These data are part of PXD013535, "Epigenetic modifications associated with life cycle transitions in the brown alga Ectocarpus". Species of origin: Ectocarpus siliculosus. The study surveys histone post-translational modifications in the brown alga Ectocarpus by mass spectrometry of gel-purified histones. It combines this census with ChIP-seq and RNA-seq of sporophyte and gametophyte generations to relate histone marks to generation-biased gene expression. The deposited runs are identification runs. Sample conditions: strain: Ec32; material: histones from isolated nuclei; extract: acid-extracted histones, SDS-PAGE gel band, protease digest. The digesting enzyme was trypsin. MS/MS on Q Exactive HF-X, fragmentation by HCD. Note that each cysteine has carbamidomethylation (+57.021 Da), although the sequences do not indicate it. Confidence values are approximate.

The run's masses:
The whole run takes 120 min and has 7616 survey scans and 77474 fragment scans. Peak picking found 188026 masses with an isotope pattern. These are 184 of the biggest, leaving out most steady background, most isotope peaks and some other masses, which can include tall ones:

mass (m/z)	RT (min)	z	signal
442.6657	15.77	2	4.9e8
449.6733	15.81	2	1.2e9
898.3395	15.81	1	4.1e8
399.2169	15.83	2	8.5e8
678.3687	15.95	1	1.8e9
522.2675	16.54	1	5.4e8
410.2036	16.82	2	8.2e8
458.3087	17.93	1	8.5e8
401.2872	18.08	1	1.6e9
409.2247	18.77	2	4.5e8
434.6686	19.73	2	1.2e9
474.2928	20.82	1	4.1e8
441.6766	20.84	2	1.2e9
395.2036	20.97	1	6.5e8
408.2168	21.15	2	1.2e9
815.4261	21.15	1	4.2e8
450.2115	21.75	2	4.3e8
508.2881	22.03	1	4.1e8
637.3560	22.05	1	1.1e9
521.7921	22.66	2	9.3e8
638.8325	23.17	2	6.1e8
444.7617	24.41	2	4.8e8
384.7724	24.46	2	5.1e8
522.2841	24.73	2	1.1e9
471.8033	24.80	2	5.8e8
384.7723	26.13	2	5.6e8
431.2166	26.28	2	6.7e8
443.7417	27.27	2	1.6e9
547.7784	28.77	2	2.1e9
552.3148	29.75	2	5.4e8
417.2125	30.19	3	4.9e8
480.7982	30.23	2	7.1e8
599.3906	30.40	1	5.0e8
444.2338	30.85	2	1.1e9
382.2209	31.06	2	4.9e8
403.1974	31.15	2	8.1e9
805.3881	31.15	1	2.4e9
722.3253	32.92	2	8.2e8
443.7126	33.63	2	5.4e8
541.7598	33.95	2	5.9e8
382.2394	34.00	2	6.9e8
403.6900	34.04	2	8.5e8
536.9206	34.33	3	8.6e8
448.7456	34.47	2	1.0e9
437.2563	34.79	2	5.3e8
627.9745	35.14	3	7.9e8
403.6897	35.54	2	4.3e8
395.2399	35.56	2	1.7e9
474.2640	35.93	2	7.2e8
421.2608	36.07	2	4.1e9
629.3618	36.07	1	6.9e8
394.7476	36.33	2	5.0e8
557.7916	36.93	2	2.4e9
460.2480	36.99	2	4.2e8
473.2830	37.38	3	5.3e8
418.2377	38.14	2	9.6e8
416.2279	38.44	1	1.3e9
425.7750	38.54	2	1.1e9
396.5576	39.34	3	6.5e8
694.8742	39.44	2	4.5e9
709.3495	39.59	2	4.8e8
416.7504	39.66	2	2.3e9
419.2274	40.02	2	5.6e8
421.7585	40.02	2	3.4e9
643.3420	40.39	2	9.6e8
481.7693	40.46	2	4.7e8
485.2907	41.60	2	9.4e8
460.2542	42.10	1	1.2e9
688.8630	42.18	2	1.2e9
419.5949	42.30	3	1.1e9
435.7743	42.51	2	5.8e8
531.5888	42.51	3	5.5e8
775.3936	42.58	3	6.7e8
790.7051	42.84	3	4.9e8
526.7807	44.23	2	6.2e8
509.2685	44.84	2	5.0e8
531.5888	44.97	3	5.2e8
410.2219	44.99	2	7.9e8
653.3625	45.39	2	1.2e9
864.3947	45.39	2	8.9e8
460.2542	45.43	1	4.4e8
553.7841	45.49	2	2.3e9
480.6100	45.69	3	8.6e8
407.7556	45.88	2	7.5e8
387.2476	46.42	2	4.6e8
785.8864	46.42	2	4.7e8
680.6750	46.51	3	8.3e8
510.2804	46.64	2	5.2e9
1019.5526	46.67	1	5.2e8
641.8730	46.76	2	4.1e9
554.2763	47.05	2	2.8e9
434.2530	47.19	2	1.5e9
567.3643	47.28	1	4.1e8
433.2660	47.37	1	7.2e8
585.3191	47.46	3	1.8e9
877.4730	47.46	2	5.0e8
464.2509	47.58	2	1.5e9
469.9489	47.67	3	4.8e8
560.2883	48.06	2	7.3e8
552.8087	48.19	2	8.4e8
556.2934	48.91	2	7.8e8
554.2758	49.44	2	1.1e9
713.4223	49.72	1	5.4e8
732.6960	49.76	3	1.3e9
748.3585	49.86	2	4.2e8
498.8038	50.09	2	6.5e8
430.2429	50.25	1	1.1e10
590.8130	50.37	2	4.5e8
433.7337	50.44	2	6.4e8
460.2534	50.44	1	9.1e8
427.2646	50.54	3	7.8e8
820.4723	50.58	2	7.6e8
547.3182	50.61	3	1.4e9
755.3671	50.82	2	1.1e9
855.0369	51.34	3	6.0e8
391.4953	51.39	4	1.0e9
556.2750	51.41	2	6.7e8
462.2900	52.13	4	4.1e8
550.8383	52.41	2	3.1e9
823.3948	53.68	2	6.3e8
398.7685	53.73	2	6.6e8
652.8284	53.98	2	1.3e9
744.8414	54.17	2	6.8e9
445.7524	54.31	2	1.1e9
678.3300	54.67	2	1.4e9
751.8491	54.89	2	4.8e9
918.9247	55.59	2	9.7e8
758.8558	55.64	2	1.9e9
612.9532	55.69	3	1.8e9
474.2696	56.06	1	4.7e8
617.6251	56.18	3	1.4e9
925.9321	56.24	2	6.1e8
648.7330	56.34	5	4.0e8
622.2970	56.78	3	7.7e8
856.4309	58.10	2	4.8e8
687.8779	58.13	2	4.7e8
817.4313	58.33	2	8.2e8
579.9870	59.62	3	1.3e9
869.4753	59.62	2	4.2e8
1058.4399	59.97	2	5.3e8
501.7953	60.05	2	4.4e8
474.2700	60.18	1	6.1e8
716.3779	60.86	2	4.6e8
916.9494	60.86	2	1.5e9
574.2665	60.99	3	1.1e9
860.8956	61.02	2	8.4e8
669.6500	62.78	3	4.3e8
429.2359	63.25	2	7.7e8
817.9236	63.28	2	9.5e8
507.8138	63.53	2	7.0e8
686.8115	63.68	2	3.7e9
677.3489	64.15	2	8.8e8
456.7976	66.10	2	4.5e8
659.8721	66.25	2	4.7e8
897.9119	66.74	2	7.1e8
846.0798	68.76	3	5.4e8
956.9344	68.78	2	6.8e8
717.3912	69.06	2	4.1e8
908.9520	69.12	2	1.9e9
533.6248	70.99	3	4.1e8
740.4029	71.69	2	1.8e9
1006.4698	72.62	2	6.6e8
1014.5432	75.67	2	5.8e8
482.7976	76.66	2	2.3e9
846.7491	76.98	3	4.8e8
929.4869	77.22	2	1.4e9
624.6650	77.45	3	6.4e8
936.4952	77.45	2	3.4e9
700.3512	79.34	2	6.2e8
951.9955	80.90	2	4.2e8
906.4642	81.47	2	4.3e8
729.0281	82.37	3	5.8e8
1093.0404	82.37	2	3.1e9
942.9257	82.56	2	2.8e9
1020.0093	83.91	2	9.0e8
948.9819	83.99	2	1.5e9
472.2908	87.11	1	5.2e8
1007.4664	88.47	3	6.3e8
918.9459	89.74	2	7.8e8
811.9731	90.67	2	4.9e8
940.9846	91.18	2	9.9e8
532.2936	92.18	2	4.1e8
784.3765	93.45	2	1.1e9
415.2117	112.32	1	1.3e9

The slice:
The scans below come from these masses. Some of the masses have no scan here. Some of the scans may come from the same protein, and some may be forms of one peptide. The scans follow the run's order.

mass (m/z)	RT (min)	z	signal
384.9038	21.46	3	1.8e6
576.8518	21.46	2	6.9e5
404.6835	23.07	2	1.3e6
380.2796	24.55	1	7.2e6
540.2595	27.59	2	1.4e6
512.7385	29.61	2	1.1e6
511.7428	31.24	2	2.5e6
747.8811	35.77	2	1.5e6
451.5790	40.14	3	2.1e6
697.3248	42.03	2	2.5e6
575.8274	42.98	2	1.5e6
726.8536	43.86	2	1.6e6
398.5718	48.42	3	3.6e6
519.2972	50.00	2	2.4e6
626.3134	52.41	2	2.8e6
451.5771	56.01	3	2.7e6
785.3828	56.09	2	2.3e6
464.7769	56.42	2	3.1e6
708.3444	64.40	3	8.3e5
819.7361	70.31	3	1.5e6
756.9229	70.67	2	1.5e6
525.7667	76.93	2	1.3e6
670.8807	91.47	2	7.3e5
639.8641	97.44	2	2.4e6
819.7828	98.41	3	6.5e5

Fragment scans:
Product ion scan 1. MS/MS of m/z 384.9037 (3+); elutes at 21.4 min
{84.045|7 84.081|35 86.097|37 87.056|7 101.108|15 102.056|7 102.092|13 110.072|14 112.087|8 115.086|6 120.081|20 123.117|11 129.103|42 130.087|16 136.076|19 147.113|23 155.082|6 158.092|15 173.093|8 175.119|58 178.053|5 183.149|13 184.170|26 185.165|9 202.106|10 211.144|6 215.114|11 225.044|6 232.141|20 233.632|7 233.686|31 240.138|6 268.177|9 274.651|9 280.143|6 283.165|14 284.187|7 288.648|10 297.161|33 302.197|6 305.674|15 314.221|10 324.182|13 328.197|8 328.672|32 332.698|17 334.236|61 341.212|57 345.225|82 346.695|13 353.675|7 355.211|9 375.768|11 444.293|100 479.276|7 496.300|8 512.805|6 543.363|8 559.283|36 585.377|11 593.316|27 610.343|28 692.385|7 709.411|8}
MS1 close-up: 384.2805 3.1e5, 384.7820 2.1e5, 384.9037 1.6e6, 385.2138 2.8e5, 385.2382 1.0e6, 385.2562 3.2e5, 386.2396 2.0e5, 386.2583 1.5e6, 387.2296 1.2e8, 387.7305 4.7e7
Peptide matches: {"KRPNNVVLGR": "99%"}
Source protein: Ribosome production factor 2 homolog (Esi_0138_0011, D7FJV0)
Identified fragments:
84.081 → immonium K-NH3
86.097 → immonium L/I
87.056 → immonium N
101.108 → a1
112.087 → immonium R-NH3
158.092 → y1-NH3
175.119 → y1
215.114 → y2-NH3
232.141 → y2
240.138 → b4-NH3(2+)
268.177 → b2-NH3
297.161 → b5-NH3(2+)
305.674 → b5(2+)
328.197 → y3-NH3
345.225 → y3
346.695 → b6-NH3(2+)
355.211 → b6(2+)
444.293 → y4
479.276 → b4-NH3
496.300 → b4
512.805 → y9(2+)
543.363 → y5
593.316 → b5-NH3
610.343 → b5
692.385 → b6-NH3
709.411 → b6

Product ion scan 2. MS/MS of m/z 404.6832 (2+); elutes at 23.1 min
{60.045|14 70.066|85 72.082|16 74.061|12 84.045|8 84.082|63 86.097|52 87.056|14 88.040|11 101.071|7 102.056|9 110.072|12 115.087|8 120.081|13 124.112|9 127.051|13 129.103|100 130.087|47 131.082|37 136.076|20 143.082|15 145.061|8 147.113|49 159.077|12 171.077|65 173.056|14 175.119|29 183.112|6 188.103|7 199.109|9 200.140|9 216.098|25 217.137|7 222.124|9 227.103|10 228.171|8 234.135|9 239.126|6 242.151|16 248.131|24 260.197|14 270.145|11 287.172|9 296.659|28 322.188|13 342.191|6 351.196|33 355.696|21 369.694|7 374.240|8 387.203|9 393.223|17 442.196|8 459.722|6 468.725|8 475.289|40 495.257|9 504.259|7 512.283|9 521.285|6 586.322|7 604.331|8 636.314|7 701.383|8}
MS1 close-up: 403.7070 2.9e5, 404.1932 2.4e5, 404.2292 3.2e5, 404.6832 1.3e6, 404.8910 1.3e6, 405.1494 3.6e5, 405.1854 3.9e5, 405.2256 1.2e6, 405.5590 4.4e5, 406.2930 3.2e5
Peptide matches: {"GDDQAFR": "90%"}
Source protein: Eukaryotic translation initiation factor 3 subunit L (eIF3l, D7FZE6)
Identified fragments:
84.045 → immonium Q-NH3
88.040 → immonium D
101.071 → immonium Q
120.081 → immonium F
145.061 → a2
173.056 → b2
175.119 → y1
322.188 → y2
393.223 → y3
504.259 → y4-NH3
521.285 → y4
636.314 → y5

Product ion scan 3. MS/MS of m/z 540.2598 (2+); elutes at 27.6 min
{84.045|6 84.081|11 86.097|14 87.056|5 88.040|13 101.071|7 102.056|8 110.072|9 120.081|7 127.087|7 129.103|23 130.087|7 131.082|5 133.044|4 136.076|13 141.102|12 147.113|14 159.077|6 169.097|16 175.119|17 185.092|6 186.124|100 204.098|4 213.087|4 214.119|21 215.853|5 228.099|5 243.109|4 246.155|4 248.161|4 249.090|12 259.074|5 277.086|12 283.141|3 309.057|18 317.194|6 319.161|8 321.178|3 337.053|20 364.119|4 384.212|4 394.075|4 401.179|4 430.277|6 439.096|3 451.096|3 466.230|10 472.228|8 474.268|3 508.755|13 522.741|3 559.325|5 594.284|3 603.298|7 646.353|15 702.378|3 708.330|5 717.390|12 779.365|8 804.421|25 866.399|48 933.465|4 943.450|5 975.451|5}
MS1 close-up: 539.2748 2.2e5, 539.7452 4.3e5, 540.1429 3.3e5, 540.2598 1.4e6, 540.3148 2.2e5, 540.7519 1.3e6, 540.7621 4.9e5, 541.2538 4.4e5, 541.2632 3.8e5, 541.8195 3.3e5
Peptide matches: {"NVSANQFGDK": "99%"}
Source protein: Ribosome production factor 2 homolog (Esi_0138_0011, D7FJV0)
Identified fragments:
84.045 → immonium Q-NH3
84.081 → immonium K-NH3
87.056 → a1
88.040 → immonium D
101.071 → immonium Q
120.081 → immonium F
129.103 → y1-H2O
130.087 → y1-NH3
147.113 → y1
186.124 → a2
214.119 → b2
283.141 → b3-H2O
319.161 → y3
401.179 → internal SANQ
466.230 → y4
594.284 → y5
708.330 → y6
779.365 → y7
866.399 → y8

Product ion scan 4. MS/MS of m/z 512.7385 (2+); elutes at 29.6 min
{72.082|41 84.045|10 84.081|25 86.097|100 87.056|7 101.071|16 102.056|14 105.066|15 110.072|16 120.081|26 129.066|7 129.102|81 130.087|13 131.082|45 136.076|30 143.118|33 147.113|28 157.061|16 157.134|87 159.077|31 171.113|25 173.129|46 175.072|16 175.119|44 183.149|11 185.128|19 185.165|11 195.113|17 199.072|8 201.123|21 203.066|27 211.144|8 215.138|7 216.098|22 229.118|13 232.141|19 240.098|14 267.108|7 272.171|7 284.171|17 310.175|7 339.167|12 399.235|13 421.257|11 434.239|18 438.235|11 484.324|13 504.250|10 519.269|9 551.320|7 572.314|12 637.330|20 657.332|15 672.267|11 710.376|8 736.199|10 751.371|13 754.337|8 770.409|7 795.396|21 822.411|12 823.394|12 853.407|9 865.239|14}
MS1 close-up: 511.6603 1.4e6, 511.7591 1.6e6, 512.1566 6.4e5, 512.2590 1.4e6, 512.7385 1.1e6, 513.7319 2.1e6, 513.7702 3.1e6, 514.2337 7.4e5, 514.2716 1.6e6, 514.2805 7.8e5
Peptide matches: {"SDANSEFVR": "99%"}
Source protein: PX domain-containing protein (Esi_0319_0024, D7FWZ4)
Identified fragments:
72.082 → immonium V
84.045 → immonium E-H2O
87.056 → immonium N
102.056 → immonium E
120.081 → immonium F
175.072 → a2
175.119 → y1
203.066 → b2
421.257 → y3
637.330 → y5
751.371 → y6
822.411 → y7

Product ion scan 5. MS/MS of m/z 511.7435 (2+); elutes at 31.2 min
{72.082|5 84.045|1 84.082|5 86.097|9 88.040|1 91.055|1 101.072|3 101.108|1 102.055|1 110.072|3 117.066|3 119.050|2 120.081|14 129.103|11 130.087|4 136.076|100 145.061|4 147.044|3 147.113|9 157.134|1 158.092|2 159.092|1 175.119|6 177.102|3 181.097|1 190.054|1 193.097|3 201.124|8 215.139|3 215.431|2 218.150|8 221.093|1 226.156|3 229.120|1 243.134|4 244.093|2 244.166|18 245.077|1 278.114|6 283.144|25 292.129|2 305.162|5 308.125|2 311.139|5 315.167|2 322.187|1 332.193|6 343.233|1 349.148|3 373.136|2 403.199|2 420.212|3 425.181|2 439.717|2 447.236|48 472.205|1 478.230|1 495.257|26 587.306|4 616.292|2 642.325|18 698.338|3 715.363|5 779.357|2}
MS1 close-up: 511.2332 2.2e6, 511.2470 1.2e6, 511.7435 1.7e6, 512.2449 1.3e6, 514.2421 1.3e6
Peptide matches: {"SGYQDEVPK": "99%"}
Source protein: Eukaryotic translation initiation factor 3 subunit L (eIF3l, D7FZE6)
Identified fragments:
72.082 → immonium V
84.045 → immonium E-H2O
84.082 → immonium K-NH3
88.040 → immonium D
101.072 → immonium Q
101.108 → immonium K
102.055 → immonium E
117.066 → a2
129.103 → y1-H2O
130.087 → y1-NH3
136.076 → immonium Y
145.061 → b2
147.113 → y1
226.156 → y2-H2O
244.166 → y2
308.125 → b3
343.233 → y3
373.136 → internal QDE
439.717 → y7(2+)
472.205 → internal QDEV
587.306 → y5
698.338 → y6-NH3
715.363 → y6

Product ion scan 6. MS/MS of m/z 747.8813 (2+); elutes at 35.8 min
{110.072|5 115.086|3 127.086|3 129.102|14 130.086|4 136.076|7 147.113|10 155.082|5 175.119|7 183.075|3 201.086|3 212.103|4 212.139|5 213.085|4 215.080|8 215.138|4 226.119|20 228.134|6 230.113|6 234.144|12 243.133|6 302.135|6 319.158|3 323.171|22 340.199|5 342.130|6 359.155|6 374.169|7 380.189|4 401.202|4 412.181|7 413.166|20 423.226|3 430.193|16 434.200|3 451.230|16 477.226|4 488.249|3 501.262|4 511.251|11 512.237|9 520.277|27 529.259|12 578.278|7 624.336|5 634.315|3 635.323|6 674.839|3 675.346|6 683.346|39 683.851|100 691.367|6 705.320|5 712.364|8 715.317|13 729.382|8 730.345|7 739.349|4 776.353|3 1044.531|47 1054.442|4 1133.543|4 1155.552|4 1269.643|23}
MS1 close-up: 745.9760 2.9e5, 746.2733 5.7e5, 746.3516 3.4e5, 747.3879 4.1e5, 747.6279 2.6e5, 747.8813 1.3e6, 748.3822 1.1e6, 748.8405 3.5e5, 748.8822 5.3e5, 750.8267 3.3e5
Peptide matches: {"AGPPQPQQLTNESK": "99%"}
Source protein: PX domain-containing protein (Esi_0319_0024, D7FWZ4)
Identified fragments:
127.086 → internal GP-CO
129.102 → y1-H2O
130.086 → y1-NH3
147.113 → y1
155.082 → internal GP
215.138 → internal LT
226.119 → b3
234.144 → y2
323.171 → b4
380.189 → internal GPPQ
434.200 → b5-NH3
451.230 → b5
477.226 → y4
578.278 → y5
635.323 → y11(2+)
683.851 → y12(2+)
691.367 → y6
712.364 → y13(2+)
1044.531 → y9
1269.643 → y11

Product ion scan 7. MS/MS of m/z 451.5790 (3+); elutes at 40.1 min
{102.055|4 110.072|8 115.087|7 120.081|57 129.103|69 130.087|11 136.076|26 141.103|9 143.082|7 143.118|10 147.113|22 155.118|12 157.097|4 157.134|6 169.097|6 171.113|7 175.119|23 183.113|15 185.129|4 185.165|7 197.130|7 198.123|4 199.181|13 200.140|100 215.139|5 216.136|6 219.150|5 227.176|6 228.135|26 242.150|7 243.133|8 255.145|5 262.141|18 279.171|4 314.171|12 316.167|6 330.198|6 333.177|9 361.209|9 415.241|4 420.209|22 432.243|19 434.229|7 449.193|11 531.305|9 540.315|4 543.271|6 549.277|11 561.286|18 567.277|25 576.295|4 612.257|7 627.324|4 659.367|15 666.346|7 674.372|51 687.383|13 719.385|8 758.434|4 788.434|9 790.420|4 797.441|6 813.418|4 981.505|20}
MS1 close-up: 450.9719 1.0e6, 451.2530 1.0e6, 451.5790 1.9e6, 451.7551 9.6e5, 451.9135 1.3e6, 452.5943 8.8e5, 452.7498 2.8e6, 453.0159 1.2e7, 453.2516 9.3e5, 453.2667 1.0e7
Peptide matches: {"VGSKPAFVFSGEK": "99%"}
Source protein: Ribosome production factor 2 homolog (Esi_0138_0011, D7FJV0)
Identified fragments:
102.055 → immonium E
120.081 → immonium F
129.103 → a2
130.087 → y1-NH3
147.113 → y1
157.097 → b2
216.136 → a3
316.167 → internal PAF
333.177 → y3
420.209 → y4
540.315 → b6
567.277 → y5
627.324 → y12(2+)
666.346 → y6
687.383 → b7
813.418 → y7
981.505 → y9
Likely co-fragmented peptide: NIIEAVDK (2+, m/z 451.25): b2 228.135, y2 262.141, y3 361.209, y4 432.243, y5 561.286, y6 674.372

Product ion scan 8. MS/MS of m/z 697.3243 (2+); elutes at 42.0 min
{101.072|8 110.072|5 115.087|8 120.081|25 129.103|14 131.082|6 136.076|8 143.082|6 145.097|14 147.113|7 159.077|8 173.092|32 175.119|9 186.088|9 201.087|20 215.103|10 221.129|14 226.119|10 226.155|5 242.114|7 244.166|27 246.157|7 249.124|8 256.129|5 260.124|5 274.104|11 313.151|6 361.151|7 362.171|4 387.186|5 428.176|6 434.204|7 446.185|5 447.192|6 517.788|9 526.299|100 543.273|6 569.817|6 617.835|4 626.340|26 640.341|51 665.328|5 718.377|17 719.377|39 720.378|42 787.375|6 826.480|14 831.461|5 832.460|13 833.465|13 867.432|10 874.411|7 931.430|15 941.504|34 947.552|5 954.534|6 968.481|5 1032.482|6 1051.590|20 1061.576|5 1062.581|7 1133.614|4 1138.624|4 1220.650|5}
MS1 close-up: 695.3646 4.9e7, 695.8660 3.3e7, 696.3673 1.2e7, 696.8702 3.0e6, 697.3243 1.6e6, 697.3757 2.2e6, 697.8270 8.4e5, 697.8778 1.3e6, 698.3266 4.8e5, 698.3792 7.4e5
Peptide matches: {"VDFTGSM(ox)PPAEAR": "99%"}
Source protein: D-aminoacyl-tRNA deacylase (Esi_0383_0020, D7FZS1)
Identified fragments:
120.081 → immonium F
175.119 → y1
215.103 → b2
246.157 → y2
362.171 → b3
640.341 → y6
665.328 → p-CH4SO(2+)
787.375 → y7
867.432 → y9-CH4SO
874.411 → y8
931.430 → y9
968.481 → y10-CH4SO
1032.482 → y10

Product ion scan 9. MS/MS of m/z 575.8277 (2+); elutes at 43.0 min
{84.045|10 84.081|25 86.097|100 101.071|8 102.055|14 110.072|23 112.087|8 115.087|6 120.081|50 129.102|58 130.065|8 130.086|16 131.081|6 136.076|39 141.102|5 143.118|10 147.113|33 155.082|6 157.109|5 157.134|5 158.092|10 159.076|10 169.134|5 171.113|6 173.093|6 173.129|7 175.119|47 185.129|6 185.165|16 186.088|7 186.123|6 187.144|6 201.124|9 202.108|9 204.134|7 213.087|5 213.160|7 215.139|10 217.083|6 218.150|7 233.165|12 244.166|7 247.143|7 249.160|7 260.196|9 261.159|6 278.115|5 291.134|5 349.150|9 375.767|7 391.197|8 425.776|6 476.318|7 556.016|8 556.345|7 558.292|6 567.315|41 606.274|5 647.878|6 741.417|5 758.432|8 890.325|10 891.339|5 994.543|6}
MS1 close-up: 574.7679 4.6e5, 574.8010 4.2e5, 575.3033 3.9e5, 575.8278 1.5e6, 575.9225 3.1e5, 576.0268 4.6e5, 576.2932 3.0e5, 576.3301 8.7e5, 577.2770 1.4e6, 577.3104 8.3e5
Peptide matches: {"RFNQVLFAR": "90%"}
Source protein: Endonuclease/exonuclease/phosphatase domain-containing protein (Esi_0241_0038, D7FSY2)
Identified fragments:
84.045 → immonium Q-NH3
86.097 → immonium L/I
101.071 → immonium Q
112.087 → immonium R-NH3
120.081 → immonium F
157.109 → y1-H2O
158.092 → y1-NH3
175.119 → y1
567.315 → p-NH3(2+)
741.417 → b6-NH3
758.432 → b6
994.543 → y8

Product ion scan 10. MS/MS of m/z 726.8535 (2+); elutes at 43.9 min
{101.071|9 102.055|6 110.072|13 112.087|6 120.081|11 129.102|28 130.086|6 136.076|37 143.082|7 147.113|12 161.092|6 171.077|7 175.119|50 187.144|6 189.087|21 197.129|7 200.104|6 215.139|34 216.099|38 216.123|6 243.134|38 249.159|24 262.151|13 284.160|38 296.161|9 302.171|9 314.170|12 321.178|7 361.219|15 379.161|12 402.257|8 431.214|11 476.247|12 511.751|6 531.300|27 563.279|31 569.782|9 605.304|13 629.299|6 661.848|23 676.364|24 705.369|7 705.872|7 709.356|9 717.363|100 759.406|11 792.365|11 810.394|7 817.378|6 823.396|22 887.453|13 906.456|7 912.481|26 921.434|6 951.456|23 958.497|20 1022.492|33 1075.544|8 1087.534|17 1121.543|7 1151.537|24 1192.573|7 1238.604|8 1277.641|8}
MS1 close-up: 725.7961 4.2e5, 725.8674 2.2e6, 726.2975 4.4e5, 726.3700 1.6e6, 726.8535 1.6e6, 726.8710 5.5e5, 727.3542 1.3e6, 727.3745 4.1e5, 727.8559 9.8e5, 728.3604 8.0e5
Peptide matches: {"STIEAQM(ox)LSDVSR": "99%"}
Source protein: Band 7 domain-containing protein (Esi_0401_0016, D8LMM6)
Identified fragments:
101.071 → immonium Q
102.055 → immonium E
112.087 → immonium R-NH3
161.092 → a2
171.077 → b2-H2O
175.119 → y1
189.087 → b2
262.151 → y2
284.160 → b3-H2O
296.161 → internal IEA-H2O
302.171 → b3
314.170 → internal IEA
361.219 → y3
431.214 → b4
476.247 → y4
511.751 → y9(2+)
563.279 → y5
676.364 → y6
823.396 → y7
887.453 → y8-CH4SO
951.456 → y8
958.497 → y9-CH4SO
1022.492 → y9
1087.534 → y10-CH4SO
1151.537 → y10

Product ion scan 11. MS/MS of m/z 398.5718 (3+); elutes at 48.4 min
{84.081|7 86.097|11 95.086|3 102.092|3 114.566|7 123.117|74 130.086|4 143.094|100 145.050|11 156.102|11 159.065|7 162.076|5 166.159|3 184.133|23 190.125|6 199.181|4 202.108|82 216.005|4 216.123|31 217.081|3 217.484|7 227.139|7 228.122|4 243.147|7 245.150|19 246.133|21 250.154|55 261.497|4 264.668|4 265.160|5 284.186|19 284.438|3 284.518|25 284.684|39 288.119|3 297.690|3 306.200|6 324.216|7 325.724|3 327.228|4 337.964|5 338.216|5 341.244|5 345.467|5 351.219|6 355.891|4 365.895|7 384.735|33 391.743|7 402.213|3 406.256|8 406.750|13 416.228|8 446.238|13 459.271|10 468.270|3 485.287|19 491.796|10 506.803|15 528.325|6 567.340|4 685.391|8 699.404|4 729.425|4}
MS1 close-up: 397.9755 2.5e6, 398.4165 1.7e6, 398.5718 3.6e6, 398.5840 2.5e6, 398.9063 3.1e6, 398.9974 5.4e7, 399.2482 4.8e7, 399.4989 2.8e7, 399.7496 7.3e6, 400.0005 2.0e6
Peptide matches: {"ILSEALVHVGR": "60%"}
Source protein: Eukaryotic translation initiation factor 3 subunit L (eIF3l, D7FZE6), if the peptide is right
Identified fragments:
86.097 → immonium L/I
199.181 → a2
468.270 → y4
567.340 → y5

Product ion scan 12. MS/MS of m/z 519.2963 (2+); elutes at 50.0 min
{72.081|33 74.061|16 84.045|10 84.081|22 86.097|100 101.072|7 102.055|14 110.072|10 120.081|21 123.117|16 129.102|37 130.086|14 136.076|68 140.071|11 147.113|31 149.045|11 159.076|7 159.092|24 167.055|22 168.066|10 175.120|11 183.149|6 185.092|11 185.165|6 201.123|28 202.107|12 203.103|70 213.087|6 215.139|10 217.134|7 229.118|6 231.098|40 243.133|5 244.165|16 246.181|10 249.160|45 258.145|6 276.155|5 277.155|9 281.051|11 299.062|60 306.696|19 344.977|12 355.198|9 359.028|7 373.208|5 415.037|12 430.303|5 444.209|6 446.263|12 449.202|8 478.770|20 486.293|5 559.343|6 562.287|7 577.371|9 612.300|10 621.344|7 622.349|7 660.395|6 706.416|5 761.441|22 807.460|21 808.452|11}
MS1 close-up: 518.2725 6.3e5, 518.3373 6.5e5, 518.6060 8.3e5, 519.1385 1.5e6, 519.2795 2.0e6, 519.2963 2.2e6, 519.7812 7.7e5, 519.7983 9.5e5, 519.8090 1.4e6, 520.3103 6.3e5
Peptide matches: {"LYTTIGLEK": "99%"}
Source protein: Eukaryotic translation initiation factor 3 subunit L (eIF3l, D7FZE6)
Identified fragments:
74.061 → immonium T
84.045 → immonium E-H2O
84.081 → immonium K-NH3
86.097 → immonium L/I
102.055 → immonium E
129.102 → y1-H2O
130.086 → y1-NH3
136.076 → immonium Y
147.113 → y1
249.160 → a2
258.145 → y2-H2O
276.155 → y2
277.155 → b2
373.208 → internal TTIG
446.263 → y4
559.343 → y5
660.395 → y6
761.441 → y7
Likely co-fragmented peptide: TETEFALVK (2+, m/z 519.28): b2 231.098, y2 246.181, y4 430.303, y5 577.371, y6 706.416, y7 807.460

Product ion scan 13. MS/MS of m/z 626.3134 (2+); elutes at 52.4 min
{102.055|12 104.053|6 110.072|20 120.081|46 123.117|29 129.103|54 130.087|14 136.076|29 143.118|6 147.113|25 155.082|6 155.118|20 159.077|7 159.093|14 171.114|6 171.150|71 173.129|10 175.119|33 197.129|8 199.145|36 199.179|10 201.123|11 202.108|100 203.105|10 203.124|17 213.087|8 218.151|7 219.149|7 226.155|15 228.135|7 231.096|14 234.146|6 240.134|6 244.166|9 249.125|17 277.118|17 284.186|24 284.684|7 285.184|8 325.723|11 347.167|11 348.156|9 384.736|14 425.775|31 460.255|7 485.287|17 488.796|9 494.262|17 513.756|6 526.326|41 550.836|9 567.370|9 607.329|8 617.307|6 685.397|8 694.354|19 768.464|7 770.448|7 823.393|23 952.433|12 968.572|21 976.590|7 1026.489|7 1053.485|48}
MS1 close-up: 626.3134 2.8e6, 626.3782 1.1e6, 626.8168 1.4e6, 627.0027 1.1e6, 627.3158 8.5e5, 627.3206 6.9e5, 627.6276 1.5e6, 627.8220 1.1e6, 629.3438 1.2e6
Peptide matches: {"VVTEESFLGDR": "99%"}
Source protein: PX domain-containing protein (Esi_0319_0024, D7FWZ4)
Identified fragments:
102.055 → immonium E
120.081 → immonium F
171.150 → a2
175.119 → y1
199.145 → b2
347.167 → y3
460.255 → y4
607.329 → y5
617.307 → p-H2O(2+)
694.354 → y6
823.393 → y7
952.433 → y8
1053.485 → y9

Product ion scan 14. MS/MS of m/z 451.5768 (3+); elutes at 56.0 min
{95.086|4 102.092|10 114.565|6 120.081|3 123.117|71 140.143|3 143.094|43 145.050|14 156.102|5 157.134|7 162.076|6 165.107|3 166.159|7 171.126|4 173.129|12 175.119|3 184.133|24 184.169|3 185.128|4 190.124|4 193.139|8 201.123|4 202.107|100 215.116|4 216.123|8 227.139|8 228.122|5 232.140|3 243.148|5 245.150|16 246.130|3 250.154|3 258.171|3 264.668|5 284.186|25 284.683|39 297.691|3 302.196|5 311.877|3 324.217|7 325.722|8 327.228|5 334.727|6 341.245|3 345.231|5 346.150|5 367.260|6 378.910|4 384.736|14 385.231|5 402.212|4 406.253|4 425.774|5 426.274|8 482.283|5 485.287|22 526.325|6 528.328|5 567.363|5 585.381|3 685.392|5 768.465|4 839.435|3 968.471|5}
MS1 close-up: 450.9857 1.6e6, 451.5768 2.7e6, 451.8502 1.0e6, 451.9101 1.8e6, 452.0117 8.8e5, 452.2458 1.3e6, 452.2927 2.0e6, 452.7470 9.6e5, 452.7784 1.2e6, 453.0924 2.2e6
Peptide matches: {"IASIEDEIHLGR": "90%"}
Source protein: Band 7 domain-containing protein (Esi_0401_0016, D8LMM6)
Identified fragments:
157.134 → a2
175.119 → y1
185.128 → b2
215.116 → y2-NH3
232.140 → y2
482.283 → y4
839.435 → y7
968.471 → y8

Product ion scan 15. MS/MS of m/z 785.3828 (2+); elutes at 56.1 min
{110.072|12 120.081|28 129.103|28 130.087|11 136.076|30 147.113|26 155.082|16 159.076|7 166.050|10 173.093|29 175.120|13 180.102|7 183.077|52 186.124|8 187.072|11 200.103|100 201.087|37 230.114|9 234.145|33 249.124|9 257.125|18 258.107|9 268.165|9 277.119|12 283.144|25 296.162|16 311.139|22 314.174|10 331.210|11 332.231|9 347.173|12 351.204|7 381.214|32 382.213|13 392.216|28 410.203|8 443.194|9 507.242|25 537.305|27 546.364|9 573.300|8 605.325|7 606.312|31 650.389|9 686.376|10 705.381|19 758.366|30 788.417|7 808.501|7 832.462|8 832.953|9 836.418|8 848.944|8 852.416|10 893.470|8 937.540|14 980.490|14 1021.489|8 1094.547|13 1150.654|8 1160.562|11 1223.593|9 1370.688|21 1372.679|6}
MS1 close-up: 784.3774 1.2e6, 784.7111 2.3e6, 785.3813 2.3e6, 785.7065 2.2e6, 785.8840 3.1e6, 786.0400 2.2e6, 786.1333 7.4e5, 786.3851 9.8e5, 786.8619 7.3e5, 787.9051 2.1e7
Peptide matches: {"AQFENSNEIGVFSK": "99%"}
Source protein: Eukaryotic translation initiation factor 6 (Esi_0137_0093, D8LER6)
Identified fragments:
120.081 → immonium F
129.103 → y1-H2O
130.087 → y1-NH3
147.113 → y1
183.077 → b2-NH3
200.103 → b2
234.145 → y2
347.173 → b3
381.214 → y3
537.305 → y5
650.389 → y6
893.470 → y8
1094.547 → y10
1223.593 → y11
Likely co-fragmented peptide: EALM(ox)TTVHAM(ox)TATQMVVDGTSK (3+, m/z 785.37): b2 201.087, b3 314.174, y4 392.216, y5 507.242, y6 606.312, y7 705.381, y8 836.418

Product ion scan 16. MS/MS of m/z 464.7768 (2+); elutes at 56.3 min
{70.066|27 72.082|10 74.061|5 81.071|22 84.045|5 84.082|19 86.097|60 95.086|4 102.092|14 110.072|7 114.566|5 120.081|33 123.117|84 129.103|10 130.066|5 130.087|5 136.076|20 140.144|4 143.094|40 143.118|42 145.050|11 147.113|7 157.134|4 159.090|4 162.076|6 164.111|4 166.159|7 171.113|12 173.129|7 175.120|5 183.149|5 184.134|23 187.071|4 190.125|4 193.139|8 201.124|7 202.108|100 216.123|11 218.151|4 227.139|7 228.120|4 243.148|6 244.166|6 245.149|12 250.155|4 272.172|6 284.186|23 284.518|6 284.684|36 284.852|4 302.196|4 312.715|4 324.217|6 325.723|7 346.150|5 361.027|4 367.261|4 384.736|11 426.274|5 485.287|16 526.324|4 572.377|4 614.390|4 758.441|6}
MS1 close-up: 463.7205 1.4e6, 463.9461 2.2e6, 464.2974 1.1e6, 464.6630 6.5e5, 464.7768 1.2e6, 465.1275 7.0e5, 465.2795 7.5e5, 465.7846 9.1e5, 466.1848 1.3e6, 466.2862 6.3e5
Peptide matches: {"GLGELAGLAK": "90%"}
Source protein: Ribosome production factor 2 homolog (Esi_0138_0011, D7FJV0)
Identified fragments:
84.045 → immonium E-H2O
84.082 → immonium K-NH3
86.097 → immonium L/I
129.103 → y1-H2O
130.087 → y1-NH3
143.118 → a2
147.113 → y1
171.113 → b2
201.124 → y2-NH3
218.151 → y2
572.377 → y6
758.441 → y8

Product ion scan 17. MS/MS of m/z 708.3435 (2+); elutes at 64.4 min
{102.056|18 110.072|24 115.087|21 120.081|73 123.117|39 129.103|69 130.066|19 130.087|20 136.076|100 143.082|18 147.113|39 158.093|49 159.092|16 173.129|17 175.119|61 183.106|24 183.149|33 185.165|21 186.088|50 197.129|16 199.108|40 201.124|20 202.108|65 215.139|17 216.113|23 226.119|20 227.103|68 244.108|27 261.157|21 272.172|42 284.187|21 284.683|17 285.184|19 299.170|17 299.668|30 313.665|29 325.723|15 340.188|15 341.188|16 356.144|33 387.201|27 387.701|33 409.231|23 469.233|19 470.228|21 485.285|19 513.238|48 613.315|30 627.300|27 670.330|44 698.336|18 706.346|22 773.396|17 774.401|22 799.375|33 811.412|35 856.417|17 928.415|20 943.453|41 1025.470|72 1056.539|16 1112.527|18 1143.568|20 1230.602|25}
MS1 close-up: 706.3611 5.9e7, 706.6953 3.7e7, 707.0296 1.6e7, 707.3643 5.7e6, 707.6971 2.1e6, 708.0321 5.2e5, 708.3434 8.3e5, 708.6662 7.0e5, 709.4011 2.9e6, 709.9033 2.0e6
Peptide matches: {"NASSLSFEELYR": "90%"}
Source protein: Cullin family profile domain-containing protein (Esi_0245_0022, D7FT61)
Identified fragments:
102.056 → immonium E
120.081 → immonium F
136.076 → immonium Y
158.093 → a2
175.119 → y1
186.088 → b2
856.417 → y6
943.453 → y7
1056.539 → y8
1143.568 → y9
1230.602 → y10
Likely co-fragmented peptide: AAPEETAVAATSPEEGGFFSR (3+, m/z 708.67): b2 143.082, y6 670.330, y7 799.375, y8 928.415, y9 1025.470

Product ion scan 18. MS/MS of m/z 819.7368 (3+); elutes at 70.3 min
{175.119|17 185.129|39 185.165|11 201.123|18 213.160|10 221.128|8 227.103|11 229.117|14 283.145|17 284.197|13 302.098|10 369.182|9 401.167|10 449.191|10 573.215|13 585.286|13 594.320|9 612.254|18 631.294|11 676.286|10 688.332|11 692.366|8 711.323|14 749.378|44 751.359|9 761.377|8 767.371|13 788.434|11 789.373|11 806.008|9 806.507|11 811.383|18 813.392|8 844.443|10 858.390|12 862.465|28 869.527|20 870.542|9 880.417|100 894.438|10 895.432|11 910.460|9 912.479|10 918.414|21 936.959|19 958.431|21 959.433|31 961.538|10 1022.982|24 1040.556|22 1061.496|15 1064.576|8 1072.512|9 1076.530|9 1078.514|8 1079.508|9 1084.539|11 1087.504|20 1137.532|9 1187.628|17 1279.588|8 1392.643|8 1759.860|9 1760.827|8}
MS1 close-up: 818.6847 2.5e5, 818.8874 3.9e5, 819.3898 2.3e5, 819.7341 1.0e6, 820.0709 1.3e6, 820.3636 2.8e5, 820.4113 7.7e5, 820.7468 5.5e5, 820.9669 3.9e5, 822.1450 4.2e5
Peptide matches: {"LAVEGDLPESSGDFPVRPEWEK": "90%"}
Source protein: Endonuclease/exonuclease/phosphatase domain-containing protein (Esi_0241_0038, D7FSY2)
Identified fragments:
185.129 → b2
284.197 → b3
302.098 → internal EGD
401.167 → internal VEGD
573.215 → internal PESSGD
585.286 → b6
594.320 → y9(2+)
688.332 → y5
767.371 → y13(2+)
844.443 → y6
880.417 → y15(2+)
936.959 → y16(2+)
1022.982 → y18(2+)
1040.556 → y8
1078.514 → y19-H2O(2+)
1087.504 → y19(2+)
1137.532 → b12-H2O
1187.628 → y9

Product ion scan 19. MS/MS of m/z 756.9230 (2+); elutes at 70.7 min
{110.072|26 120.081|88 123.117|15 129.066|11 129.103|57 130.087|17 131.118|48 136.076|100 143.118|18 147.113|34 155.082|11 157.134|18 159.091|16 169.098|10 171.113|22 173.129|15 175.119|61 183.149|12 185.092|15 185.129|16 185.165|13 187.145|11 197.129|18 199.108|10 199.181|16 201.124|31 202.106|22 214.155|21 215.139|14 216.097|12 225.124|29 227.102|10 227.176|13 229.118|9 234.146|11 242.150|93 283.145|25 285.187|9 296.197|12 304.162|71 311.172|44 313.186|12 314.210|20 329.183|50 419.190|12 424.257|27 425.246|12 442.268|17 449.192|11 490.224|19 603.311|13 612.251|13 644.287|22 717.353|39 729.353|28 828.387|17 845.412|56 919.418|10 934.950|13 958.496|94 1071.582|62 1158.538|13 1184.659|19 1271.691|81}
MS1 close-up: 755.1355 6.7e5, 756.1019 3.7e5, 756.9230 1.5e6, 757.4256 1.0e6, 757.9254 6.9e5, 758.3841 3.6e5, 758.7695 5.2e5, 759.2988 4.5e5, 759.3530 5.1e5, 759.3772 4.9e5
Peptide matches: {"LQSLLLQNIADER": "99%"}
Source protein: Cullin family profile domain-containing protein (Esi_0245_0022, D7FT61)
Identified fragments:
157.134 → internal IA-CO
173.129 → internal SL-CO
175.119 → y1
185.129 → internal IA
199.181 → internal LL-CO
201.124 → internal SL
214.155 → a2
216.097 → internal QS
225.124 → b2-NH3
227.176 → internal LL
242.150 → b2
296.197 → internal SLL-H2O
304.162 → y2
311.172 → b3-H2O
314.210 → internal SLL
329.183 → b3
419.190 → y3
424.257 → b4-H2O
442.268 → b4
490.224 → y4
603.311 → y5
717.353 → y6
828.387 → y7-NH3
845.412 → y7
958.496 → y8
1071.582 → y9
1184.659 → y10
1271.691 → y11

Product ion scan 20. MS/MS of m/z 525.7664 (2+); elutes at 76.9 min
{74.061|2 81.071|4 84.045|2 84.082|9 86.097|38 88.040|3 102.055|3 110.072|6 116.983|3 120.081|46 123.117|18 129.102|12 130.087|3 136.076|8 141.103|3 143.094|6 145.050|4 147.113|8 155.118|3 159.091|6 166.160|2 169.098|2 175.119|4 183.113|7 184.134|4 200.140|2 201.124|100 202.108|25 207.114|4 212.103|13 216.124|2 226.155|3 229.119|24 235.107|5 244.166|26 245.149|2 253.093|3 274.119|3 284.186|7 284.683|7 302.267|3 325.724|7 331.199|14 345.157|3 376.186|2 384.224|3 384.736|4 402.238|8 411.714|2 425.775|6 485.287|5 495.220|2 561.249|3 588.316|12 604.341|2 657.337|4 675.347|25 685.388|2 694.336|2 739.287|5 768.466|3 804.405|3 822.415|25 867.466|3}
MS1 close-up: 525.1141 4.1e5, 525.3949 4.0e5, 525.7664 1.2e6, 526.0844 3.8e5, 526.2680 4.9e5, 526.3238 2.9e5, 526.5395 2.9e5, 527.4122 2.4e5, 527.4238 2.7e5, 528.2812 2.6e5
Peptide matches: {"DLFSWASPK": "99%"}
Source protein: Eukaryotic translation initiation factor 3 subunit L (eIF3l, D7FZE6)
Identified fragments:
84.082 → immonium K-NH3
86.097 → immonium L/I
88.040 → a1
120.081 → immonium F
129.102 → y1-H2O
130.087 → y1-NH3
147.113 → y1
159.091 → immonium W
201.124 → a2
207.114 → internal FS-CO
226.155 → y2-H2O
229.119 → b2
235.107 → internal FS
244.166 → y2
274.119 → internal SW
331.199 → y3
345.157 → internal SWA
376.186 → b3
384.224 → y4-H2O
402.238 → y4
411.714 → y7(2+)
588.316 → y5
657.337 → y6-H2O
675.347 → y6
804.405 → y7-H2O
822.415 → y7

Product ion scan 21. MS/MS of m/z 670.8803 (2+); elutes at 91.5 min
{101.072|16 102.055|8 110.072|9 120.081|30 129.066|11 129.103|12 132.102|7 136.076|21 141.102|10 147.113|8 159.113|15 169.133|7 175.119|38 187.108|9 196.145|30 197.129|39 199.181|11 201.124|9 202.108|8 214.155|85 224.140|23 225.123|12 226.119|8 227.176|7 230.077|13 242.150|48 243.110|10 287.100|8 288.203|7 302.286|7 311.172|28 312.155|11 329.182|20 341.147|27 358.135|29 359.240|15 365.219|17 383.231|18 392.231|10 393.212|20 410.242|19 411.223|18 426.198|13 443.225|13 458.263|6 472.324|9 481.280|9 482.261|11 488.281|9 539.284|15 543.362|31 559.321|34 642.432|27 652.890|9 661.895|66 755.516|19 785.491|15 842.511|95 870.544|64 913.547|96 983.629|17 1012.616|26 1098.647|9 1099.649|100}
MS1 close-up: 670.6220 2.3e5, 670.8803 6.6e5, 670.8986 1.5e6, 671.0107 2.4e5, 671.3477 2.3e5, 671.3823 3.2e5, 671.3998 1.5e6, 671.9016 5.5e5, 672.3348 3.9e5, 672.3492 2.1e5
Peptide matches: {"AGNDIDLVAALLR": "99%"}
Source protein: Phosphatidylinositol-3,4,5-trisphosphate 3-phosphatase (Esi_0301_0020, D8LKP3)
Identified fragments:
101.072 → a2
129.066 → b2
175.119 → y1
243.110 → b3
288.203 → y2
358.135 → b4
472.324 → y4
543.362 → y5
642.432 → y6
755.516 → y7
870.544 → y8
983.629 → y9
1098.647 → y10
Likely co-fragmented peptide: QLSVAGLIAEAIR (2+, m/z 670.90): b2 242.150, b3 329.182, y3 359.240, y4 488.281, y5 559.321, y7 785.491, y8 842.511, y9 913.547, y10 1012.616, y11 1099.649

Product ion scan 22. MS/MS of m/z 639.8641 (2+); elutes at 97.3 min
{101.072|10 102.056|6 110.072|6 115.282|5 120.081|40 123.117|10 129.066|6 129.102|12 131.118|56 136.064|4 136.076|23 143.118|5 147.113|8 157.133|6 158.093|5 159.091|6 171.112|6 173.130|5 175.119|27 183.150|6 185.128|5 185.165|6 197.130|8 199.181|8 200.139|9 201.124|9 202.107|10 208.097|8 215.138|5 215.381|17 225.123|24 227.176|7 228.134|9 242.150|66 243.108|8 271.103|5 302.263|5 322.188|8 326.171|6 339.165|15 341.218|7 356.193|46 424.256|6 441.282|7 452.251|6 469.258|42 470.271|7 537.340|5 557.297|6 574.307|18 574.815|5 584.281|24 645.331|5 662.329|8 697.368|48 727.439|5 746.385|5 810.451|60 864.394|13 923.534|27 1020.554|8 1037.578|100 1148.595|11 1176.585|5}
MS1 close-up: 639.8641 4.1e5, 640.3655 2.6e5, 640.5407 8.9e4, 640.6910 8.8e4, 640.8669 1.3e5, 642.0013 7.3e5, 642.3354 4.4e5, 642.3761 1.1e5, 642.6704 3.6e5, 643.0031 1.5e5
Peptide matches: {"LQNLLLDFFR": "99%"}
Source protein: Ribosome production factor 2 homolog (Esi_0138_0011, D7FJV0)
Identified fragments:
101.072 → immonium Q
120.081 → immonium F
158.093 → y1-NH3
175.119 → y1
199.181 → internal LL-CO
200.139 → internal NL-CO
225.123 → b2-NH3
227.176 → internal LL
228.134 → internal NL
242.150 → b2
243.108 → internal QN
322.188 → y2
339.165 → b3-NH3
341.218 → internal NLL
356.193 → b3
452.251 → b4-NH3
469.258 → y3
584.281 → y4
697.368 → y5
810.451 → y6
923.534 → y7
1020.554 → y8-NH3
1037.578 → y8

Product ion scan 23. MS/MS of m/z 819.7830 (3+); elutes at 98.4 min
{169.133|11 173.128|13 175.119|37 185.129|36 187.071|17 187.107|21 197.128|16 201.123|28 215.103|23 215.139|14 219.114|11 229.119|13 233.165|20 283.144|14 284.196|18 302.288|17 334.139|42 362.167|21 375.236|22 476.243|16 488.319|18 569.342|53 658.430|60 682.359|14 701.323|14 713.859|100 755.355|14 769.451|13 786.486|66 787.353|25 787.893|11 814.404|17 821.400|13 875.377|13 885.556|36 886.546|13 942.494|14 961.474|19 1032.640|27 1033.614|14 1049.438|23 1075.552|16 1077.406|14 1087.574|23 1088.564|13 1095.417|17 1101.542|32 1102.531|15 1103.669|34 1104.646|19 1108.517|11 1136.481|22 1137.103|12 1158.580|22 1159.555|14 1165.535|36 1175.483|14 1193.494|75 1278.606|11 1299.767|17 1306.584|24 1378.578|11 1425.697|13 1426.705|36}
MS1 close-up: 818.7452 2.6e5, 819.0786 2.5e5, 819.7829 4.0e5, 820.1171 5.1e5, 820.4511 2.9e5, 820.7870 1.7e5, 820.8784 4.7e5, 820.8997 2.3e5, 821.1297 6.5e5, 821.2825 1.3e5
Peptide matches: {"ALVTDQESAKDPVAFVQGLLSLR": "99%"}
Source protein: Cullin family profile domain-containing protein (Esi_0245_0022, D7FT61)
Identified fragments:
175.119 → y1
185.129 → b2
284.196 → b3
375.236 → y3
488.319 → y4
658.430 → y6
769.451 → y7-NH3
786.486 → y7
885.556 → y8
1032.640 → y9
1087.574 → y20(2+)
1103.669 → y10
1137.103 → y21(2+)
1158.580 → b11
1299.767 → y12
1425.697 → b14

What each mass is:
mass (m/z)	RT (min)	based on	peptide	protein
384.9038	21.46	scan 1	KRPNNVVLGR	Ribosome production factor 2 homolog (D7FJV0)
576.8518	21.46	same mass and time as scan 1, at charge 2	KRPNNVVLGR	Ribosome production factor 2 homolog (D7FJV0)
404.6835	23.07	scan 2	GDDQAFR	eIF3l
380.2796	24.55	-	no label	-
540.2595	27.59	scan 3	NVSANQFGDK	Ribosome production factor 2 homolog (D7FJV0)
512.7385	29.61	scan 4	SDANSEFVR	PX domain-containing protein (D7FWZ4)
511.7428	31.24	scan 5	SGYQDEVPK	eIF3l
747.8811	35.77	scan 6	AGPPQPQQLTNESK	PX domain-containing protein (D7FWZ4)
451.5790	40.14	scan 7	VGSKPAFVFSGEK	Ribosome production factor 2 homolog (D7FJV0)
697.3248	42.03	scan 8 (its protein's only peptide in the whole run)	VDFTGSM(ox)PPAEAR	D-aminoacyl-tRNA deacylase (D7FZS1) (rests on one peptide)
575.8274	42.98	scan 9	RFNQVLFAR	Endonuclease/exonuclease/phosphatase domain-containing protein (D7FSY2)
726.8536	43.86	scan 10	STIEAQM(ox)LSDVSR	Band 7 domain-containing protein (D8LMM6)
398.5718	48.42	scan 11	ILSEALVHVGR (uncertain)	eIF3l, if the peptide is right
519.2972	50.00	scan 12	LYTTIGLEK	eIF3l
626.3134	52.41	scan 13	VVTEESFLGDR	PX domain-containing protein (D7FWZ4)
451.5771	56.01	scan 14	IASIEDEIHLGR	Band 7 domain-containing protein (D8LMM6)
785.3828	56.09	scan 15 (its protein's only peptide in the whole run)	AQFENSNEIGVFSK	Eukaryotic translation initiation factor 6 (D8LER6) (rests on one peptide)
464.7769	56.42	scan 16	GLGELAGLAK	Ribosome production factor 2 homolog (D7FJV0)
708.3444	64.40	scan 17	NASSLSFEELYR	Cullin family profile domain-containing protein (D7FT61)
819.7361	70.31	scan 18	LAVEGDLPESSGDFPVRPEWEK	Endonuclease/exonuclease/phosphatase domain-containing protein (D7FSY2)
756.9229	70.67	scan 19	LQSLLLQNIADER	Cullin family profile domain-containing protein (D7FT61)
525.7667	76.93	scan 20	DLFSWASPK	eIF3l
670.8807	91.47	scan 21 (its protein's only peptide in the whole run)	AGNDIDLVAALLR	Phosphatidylinositol-3,4,5-trisphosphate 3-phosphatase (D8LKP3) (rests on one peptide)
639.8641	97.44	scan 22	LQNLLLDFFR	Ribosome production factor 2 homolog (D7FJV0)
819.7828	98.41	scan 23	ALVTDQESAKDPVAFVQGLLSLR	Cullin family profile domain-containing protein (D7FT61)

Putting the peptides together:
- Scans 1, 3, 7, 16 and 22: 5 peptides of Ribosome production factor 2 homolog (Esi_0138_0011, D7FJV0). These scans cover residues 98-107, 126-135, 137-149, 159-168 and 253-262 of its 351 residues.
- Scans 2, 5, 12 and 20: 4 peptides of Eukaryotic translation initiation factor 3 subunit L (eIF3l, D7FZE6). These scans cover residues 322-330, 373-388 and 425-433 of its 525 residues. Scan 11 may belong here too.
- Scans 4, 6 and 13: 3 peptides of PX domain-containing protein (Esi_0319_0024, D7FWZ4). These scans cover residues 25-38 and 135-154 of its 217 residues.
- Scans 9 and 18: 2 peptides of Endonuclease/exonuclease/phosphatase domain-containing protein (Esi_0241_0038, D7FSY2). These scans cover residues 196-204 and 274-295 of its 388 residues.
- Scans 10 and 14: 2 peptides of Band 7 domain-containing protein (Esi_0401_0016, D8LMM6). These scans cover residues 174-186 and 202-213 of its 273 residues.
- Scans 17, 19 and 23: 3 peptides of Cullin family profile domain-containing protein (Esi_0245_0022, D7FT61). These scans cover residues 42-53, 154-166 and 320-342 of its 737 residues.